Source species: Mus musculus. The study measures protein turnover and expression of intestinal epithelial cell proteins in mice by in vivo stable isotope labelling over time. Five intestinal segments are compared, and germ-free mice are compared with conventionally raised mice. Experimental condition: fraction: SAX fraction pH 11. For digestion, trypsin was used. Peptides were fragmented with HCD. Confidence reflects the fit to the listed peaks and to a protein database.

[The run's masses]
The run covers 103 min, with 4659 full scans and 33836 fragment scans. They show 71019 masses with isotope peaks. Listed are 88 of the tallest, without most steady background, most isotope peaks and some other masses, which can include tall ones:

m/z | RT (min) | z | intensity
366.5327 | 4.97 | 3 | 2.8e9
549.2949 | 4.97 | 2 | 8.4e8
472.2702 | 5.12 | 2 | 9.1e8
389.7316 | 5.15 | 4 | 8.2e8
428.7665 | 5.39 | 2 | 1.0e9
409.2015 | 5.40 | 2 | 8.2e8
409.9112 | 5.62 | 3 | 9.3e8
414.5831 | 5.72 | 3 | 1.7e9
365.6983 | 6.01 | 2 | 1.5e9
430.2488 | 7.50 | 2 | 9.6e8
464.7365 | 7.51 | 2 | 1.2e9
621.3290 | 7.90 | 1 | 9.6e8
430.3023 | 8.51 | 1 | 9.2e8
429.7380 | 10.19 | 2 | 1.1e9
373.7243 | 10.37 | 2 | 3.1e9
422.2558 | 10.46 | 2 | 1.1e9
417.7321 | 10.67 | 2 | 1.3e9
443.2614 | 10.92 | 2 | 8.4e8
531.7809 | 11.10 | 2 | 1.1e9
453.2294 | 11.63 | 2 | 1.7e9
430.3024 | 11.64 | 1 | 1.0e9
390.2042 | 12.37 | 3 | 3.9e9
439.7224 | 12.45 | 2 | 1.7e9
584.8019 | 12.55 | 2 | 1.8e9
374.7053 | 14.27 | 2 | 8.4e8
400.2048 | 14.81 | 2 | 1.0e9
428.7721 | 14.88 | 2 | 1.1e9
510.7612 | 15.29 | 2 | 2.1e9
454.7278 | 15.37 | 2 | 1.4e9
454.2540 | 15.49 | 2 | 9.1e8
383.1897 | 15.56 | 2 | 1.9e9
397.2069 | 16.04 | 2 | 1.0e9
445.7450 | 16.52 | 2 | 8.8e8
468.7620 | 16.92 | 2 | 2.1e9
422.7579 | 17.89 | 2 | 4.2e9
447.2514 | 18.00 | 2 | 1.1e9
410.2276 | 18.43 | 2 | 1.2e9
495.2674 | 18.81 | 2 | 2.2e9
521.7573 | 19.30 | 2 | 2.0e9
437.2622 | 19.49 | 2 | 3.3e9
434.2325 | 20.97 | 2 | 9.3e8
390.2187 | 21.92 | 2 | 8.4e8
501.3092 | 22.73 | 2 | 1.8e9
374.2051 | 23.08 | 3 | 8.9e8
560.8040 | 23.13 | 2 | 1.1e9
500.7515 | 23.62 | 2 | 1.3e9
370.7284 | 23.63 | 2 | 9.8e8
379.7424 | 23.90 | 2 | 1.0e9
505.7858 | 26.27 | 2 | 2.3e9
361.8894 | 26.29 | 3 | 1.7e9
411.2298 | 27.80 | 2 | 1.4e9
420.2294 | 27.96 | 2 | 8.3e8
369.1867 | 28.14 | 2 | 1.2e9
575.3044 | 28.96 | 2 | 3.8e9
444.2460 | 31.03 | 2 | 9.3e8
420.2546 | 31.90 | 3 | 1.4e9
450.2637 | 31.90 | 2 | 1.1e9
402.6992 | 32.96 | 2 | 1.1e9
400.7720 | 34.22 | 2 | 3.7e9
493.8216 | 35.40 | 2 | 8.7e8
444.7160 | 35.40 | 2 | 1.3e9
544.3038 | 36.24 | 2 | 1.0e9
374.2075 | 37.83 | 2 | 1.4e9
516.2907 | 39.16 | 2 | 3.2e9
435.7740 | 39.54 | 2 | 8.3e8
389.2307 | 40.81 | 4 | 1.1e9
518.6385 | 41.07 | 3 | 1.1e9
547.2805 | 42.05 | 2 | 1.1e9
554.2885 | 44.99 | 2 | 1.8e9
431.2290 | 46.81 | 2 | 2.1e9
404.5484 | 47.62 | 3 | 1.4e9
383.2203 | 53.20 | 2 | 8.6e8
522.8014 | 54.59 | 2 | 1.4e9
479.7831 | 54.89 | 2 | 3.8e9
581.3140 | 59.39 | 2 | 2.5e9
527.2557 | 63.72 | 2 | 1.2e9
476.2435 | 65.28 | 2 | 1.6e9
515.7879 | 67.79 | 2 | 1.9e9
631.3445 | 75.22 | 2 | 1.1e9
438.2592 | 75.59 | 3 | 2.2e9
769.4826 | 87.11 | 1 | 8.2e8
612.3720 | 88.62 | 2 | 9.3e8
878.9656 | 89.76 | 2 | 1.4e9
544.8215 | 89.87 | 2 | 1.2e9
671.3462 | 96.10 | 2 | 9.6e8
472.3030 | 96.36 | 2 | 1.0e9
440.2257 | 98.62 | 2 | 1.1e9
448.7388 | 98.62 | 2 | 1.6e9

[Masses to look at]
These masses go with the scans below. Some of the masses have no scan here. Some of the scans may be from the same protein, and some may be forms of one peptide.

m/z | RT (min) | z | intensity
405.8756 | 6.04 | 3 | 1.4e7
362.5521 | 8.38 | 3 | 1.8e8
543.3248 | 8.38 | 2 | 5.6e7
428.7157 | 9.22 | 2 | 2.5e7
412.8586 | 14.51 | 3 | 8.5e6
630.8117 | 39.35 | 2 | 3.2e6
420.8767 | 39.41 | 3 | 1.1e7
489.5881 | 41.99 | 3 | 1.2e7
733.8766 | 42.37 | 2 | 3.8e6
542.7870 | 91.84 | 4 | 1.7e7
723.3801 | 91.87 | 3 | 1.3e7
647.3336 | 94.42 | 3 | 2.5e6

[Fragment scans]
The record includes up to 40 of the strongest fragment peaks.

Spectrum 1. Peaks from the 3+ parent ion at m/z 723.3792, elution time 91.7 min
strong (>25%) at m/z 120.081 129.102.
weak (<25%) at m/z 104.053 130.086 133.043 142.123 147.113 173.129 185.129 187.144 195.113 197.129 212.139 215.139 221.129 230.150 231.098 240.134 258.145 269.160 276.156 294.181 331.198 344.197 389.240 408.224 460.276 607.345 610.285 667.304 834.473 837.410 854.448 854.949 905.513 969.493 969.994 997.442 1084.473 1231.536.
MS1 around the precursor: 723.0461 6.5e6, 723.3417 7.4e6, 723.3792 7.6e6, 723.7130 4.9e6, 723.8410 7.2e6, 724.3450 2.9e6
Peak assignments:
- imm M, 104.053
- imm F, 120.081
- y1-H2O+, 129.102
- y1-NH3+, 130.086
- y1+, 147.113
- internal AI, 185.129
- b2-H2O+, 212.139
- b2+, 230.150
- internal TE, 231.098
- y2-H2O+, 258.145
- y2+, 276.156
- b3+, 331.198
- y3+, 389.240
- y4+, 460.276
- y5+, 607.345
- y8+, 834.473
- y16++, 854.448
- y16++ isotope, 854.949
- y9+, 905.513
- y18++, 969.493
- y18++ isotope, 969.994
Call: TKTEPYRSPAMAGGLFAIEK at M+1 (confidence 0.99)
From: N-acetylgalactosaminyltransferase 7 (Galnt7, Q80VA0)

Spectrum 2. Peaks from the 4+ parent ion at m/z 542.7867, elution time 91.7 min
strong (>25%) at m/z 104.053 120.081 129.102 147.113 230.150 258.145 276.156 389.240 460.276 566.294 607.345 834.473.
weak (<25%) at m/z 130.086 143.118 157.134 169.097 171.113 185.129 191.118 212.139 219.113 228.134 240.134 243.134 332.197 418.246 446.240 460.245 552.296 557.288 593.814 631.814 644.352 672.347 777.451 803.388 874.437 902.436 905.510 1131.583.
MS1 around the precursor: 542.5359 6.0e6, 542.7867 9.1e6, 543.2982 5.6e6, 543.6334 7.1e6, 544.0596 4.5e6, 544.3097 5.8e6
Peak assignments:
- imm M, 104.053
- imm F, 120.081
- y1-H2O+, 129.102
- y1-NH3+, 130.086
- internal GL-CO, 143.118
- y1+, 147.113
- internal AI-CO, 157.134
- internal PA, 169.097
- internal GL, 171.113
- internal AI, 185.129
- internal FA-CO, 191.118
- b2-H2O+, 212.139
- internal FA, 219.113
- internal GGL, 228.134
- b2+, 230.150
- internal IE, 243.134
- y2-H2O+, 258.145
- y2+, 276.156
- internal LFA, 332.197
- y3+, 389.240
- b4+, 460.245
- y4+, 460.276
- b5+, 557.288
- b10++, 566.294
- y12-H2O++, 593.814
- y5+, 607.345
- b11++, 631.814
- internal PYRSPA, 672.347
- y7+, 777.451
- y8+, 834.473
- y9+, 905.510
- b10+, 1131.583
Call: TKTEPYRSPAMAGGLFAIEK at M+1 (confidence 0.99)
From: N-acetylgalactosaminyltransferase 7 (Galnt7, Q80VA0)

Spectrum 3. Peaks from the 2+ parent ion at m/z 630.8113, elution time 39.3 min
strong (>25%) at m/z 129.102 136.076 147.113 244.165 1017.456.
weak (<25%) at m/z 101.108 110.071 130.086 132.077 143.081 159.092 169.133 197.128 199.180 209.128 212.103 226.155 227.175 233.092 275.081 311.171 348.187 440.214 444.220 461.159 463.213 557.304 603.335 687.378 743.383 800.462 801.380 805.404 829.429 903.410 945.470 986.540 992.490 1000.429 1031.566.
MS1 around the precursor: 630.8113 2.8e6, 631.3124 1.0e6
Peak assignments:
- imm K, 101.108
- y1-H2O+, 129.102
- y1-NH3+, 130.086
- y1+, 147.113
- imm W, 159.092
- y2-H2O+, 226.155
- y2+, 244.165
- b2+, 275.081
- internal ARTD, 444.220
- b3+, 461.159
- y6+, 687.378
- y7+, 800.462
- b6+, 801.380
- y8+, 986.540
- b8-NH3+, 1000.429
- b8+, 1017.456
Call: NC(cam)WLARTDPK (confidence 0.99)
From: Phosphoenolpyruvate carboxykinase [GTP], mitochondrial (Pck2, Q8BH04)

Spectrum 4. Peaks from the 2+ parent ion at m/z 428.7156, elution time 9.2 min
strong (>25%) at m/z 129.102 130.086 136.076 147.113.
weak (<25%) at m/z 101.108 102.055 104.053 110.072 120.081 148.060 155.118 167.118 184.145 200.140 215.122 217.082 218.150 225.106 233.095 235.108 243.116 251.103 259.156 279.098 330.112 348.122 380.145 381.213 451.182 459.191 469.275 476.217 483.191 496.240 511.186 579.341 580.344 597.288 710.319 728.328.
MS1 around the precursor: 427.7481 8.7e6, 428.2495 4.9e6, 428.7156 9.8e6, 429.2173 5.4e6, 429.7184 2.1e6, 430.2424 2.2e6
Peak assignments:
- a1+, 101.108
- imm M, 104.053
- y1-H2O+, 129.102
- y1-NH3+, 130.086
- imm Y, 136.076
- y1+, 147.113
- y2-H2O+, 200.140
- internal TD, 217.082
- y2+, 218.150
- internal MT, 233.095
- internal YA, 235.108
- b2-NH3+, 243.116
- internal DY-CO, 251.103
- internal DY, 279.098
- internal MTD-H2O, 330.112
- internal MTD, 348.122
- internal TDY, 380.145
- y3+, 381.213
- internal TDYA, 451.182
- b4-NH3+, 459.191
- b4+, 476.217
- y4+, 496.240
- internal MTDY, 511.186
- y5+, 597.288
- b6+, 710.319
- y6+, 728.328
Call: KMTDYAK (confidence 0.99)
From: 26S proteasome non-ATPase regulatory subunit 8 (Psmd8, Q9CX56)

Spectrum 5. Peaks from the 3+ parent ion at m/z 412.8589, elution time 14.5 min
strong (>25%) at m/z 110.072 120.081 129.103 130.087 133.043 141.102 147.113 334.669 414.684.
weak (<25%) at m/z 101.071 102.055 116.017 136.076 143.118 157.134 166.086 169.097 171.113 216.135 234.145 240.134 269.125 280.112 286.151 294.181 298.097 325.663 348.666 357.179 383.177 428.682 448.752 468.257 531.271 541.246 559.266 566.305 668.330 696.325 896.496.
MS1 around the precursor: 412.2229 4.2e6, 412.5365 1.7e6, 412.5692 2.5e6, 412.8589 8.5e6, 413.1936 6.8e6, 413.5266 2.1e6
Peak assignments:
- a1+, 102.055
- imm H, 110.072
- imm F, 120.081
- y1-H2O+, 129.103
- y1-NH3+, 130.087
- imm C(cam), 133.043
- y1+, 147.113
- y2-H2O+, 216.135
- y2+, 234.145
- b2-NH3+, 269.125
- b2+, 286.151
- internal C(cam)H, 298.097
- b5++, 348.666
- b6++, 428.682
- a4+, 531.271
- y4+, 541.246
- b4+, 559.266
- a5+, 668.330
- b5+, 696.325
Call: ERIC(cam)HC(cam)FSK (confidence 0.99)
From: DnaJ homolog subfamily C member 3 (Dnajc3, Q91YW3)

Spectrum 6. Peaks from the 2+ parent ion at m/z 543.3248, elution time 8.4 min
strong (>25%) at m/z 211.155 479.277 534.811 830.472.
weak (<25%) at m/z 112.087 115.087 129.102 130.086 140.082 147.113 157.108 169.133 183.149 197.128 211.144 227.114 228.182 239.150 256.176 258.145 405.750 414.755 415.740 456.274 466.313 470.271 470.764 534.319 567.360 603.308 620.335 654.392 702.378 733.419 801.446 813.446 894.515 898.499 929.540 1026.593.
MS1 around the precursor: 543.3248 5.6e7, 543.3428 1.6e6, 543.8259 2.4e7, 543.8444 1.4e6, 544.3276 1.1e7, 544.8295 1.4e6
Peak assignments:
- imm R-NH3, 112.087
- y1-H2O+, 129.102
- y1-NH3+, 130.086
- y1+, 147.113
- internal VP-CO, 169.133
- internal PL-CO, 183.149
- internal VP, 197.128
- internal PL, 211.144
- a2+, 228.182
- b2-NH3+, 239.150
- b2+, 256.176
- y2-H2O+, 258.145
- b7++, 405.750
- y7++, 415.740
- b4+, 466.313
- b8++, 470.271
- prec-H2O++, 534.319
- prec-NH3++, 534.811
- b5+, 567.360
- y5-NH3+, 603.308
- y5+, 620.335
- b6+, 654.392
- y6+, 733.419
- y7-NH3+, 813.446
- y7+, 830.472
- y8+, 929.540
Call: RVPLTSREK (confidence 0.99)
From: N-acetylgalactosaminyltransferase 7 (Galnt7, Q80VA0)

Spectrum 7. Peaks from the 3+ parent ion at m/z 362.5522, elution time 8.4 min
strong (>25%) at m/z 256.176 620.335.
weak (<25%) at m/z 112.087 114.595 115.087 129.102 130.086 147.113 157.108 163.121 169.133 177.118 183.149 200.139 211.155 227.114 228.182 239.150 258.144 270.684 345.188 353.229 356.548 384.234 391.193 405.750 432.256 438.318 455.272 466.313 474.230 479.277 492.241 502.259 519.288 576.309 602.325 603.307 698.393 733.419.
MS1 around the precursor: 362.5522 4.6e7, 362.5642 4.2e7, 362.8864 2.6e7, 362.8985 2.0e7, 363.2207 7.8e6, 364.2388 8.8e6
Same neutral mass as scan 6, in a different charge state and at about the same time. The peaks in common include scan 6's b2+, b4+, b7++, y1+, y5+ and y6+.
Peak assignments:
- imm R-NH3, 112.087
- y1-H2O+, 129.102
- y1-NH3+, 130.086
- y1+, 147.113
- b3++, 177.118
- a2+, 228.182
- b2-NH3+, 239.150
- b2+, 256.176
- y2-H2O+, 258.144
- internal TSR, 345.188
- b3+, 353.229
- prec-H2O+++, 356.548
- b7++, 405.750
- y3+, 432.256
- a4+, 438.318
- b4+, 466.313
- internal TSRE, 474.230
- y4-NH3+, 502.259
- y4+, 519.288
- y5-H2O+, 602.325
- y5-NH3+, 603.307
- y5+, 620.335
- y6+, 733.419
Call: RVPLTSREK (confidence 0.99)
From: N-acetylgalactosaminyltransferase 7 (Galnt7, Q80VA0)

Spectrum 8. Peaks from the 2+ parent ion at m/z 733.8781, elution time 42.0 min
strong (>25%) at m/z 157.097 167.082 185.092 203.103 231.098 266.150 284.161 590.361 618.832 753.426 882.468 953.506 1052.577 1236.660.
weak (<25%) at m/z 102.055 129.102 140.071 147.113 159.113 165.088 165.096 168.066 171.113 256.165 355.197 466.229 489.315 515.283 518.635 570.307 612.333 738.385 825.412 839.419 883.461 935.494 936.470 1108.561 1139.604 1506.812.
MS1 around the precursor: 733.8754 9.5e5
Peak assignments:
- imm E, 102.055
- y1-H2O+, 129.102
- y1+, 147.113
- internal PS-CO, 157.097
- internal PS-H2O, 167.082
- internal VA, 171.113
- internal PS, 185.092
- a2+, 203.103
- b2+, 231.098
- internal PSV-H2O, 266.150
- internal PSV, 284.161
- internal PSVA, 355.197
- y4+, 489.315
- y10++, 570.307
- y5+, 590.361
- y11++, 618.832
- y6+, 753.426
- y7+, 882.468
- y8-H2O+, 935.494
- y8+, 953.506
- y9+, 1052.577
- y10+, 1139.604
- y11+, 1236.660
Call: TEPSVAEYTVRSK (confidence 0.99)
From: DnaJ homolog subfamily C member 3 (Dnajc3, Q91YW3)

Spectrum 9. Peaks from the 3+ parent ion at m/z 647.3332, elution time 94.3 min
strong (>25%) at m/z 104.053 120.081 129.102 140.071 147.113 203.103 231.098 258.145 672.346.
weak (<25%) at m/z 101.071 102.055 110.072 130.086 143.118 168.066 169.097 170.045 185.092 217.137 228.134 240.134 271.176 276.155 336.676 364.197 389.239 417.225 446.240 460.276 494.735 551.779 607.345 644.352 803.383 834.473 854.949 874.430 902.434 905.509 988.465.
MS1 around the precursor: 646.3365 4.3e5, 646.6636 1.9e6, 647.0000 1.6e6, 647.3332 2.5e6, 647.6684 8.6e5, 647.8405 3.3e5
Peak assignments:
- imm E, 102.055
- imm M, 104.053
- imm F, 120.081
- y1-H2O+, 129.102
- y1-NH3+, 130.086
- y1+, 147.113
- internal PA, 169.097
- internal SP, 185.092
- a2+, 203.103
- internal GGL, 228.134
- b2+, 231.098
- y2-H2O+, 258.145
- y2+, 276.155
- y3+, 389.239
- internal PYR, 417.225
- y4+, 460.276
- y5+, 607.345
- internal PYRSPA, 672.346
- y8+, 834.473
- b8+, 902.434
- y9+, 905.509
Call: TEPYRSPAMAGGLFAIEK at M+2 (confidence 0.99)
From: N-acetylgalactosaminyltransferase 7 (Galnt7, Q80VA0)

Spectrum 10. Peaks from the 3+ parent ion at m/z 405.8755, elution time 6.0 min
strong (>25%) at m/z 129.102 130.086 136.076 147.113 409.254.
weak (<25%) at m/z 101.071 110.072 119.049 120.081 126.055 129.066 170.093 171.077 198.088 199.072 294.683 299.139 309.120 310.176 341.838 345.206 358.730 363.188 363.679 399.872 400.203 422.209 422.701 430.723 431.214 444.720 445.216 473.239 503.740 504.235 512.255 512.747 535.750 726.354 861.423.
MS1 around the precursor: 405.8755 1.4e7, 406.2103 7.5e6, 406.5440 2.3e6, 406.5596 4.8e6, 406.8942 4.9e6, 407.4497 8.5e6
Peak assignments:
- a1+, 101.071
- y1-H2O+, 129.102
- y1-NH3+, 130.086
- imm Y, 136.076
- y1+, 147.113
- b2-H2O+, 198.088
- b2-NH3+, 199.072
- y2+, 310.176
- b6-H2O++, 363.188
- b6-NH3++, 363.679
- prec-H2O+++, 399.872
- prec-NH3+++, 400.203
- b7-H2O++, 444.720
- b7-NH3++, 445.216
- y3+, 473.239
- b6-NH3+, 726.354
Call: QSQKRDYYK (confidence 0.90)
From: DnaJ homolog subfamily C member 3 (Dnajc3, Q91YW3)

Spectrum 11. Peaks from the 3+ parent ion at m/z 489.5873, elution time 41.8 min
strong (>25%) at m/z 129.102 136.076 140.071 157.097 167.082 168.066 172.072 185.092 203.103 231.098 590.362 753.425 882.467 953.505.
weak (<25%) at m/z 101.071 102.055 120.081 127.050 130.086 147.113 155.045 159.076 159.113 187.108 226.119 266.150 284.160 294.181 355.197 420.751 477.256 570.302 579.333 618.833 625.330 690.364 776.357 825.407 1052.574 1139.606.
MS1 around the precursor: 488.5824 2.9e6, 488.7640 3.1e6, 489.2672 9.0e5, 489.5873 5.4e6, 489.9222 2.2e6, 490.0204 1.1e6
Same neutral mass as scan 8, at another charge and at about the same time. Shared peaks include that scan's y5+, y6+, y7+, y8+, y9+, y10+, y10++ and y11++.
Peak assignments:
- imm E, 102.055
- y1-H2O+, 129.102
- y1-NH3+, 130.086
- imm Y, 136.076
- y1+, 147.113
- internal PS-CO, 157.097
- internal SV-CO, 159.113
- internal PS-H2O, 167.082
- internal PS, 185.092
- internal SV, 187.108
- a2+, 203.103
- b2+, 231.098
- internal PSV-H2O, 266.150
- internal PSV, 284.160
- internal PSVA, 355.197
- y8++, 477.256
- y10++, 570.302
- y5+, 590.362
- y11++, 618.833
- y6+, 753.425
- y7+, 882.467
- y8+, 953.505
- y9+, 1052.574
- y10+, 1139.606
Call: TEPSVAEYTVRSK (confidence 0.99)
From: DnaJ homolog subfamily C member 3 (Dnajc3, Q91YW3)

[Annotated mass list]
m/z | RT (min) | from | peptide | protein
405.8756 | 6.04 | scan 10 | QSQKRDYYK | Dnajc3
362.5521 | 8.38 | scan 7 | RVPLTSREK | Galnt7
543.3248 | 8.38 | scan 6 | RVPLTSREK | Galnt7
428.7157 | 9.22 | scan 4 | KMTDYAK | Psmd8
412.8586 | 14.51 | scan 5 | ERIC(cam)HC(cam)FSK | Dnajc3
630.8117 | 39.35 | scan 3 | NC(cam)WLARTDPK | Pck2
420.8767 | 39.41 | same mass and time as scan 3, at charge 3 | NC(cam)WLARTDPK | Pck2
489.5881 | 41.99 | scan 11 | TEPSVAEYTVRSK | Dnajc3
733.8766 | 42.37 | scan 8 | TEPSVAEYTVRSK | Dnajc3
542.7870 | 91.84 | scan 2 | TKTEPYRSPAMAGGLFAIEK at M+1 | Galnt7
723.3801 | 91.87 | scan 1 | TKTEPYRSPAMAGGLFAIEK at M+1 | Galnt7
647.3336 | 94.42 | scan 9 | TEPYRSPAMAGGLFAIEK at M+2 | Galnt7

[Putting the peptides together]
- Scans 1, 2, 6, 7 and 9: 3 peptides of N-acetylgalactosaminyltransferase 7 (Galnt7, Q80VA0). These scans cover residues 364-372 and 377-396 of its 657 residues.
- Scans 5, 8, 10 and 11: 3 peptides of DnaJ homolog subfamily C member 3 (Dnajc3, Q91YW3). These scans cover residues 297-318 and 389-397 of its 504 residues.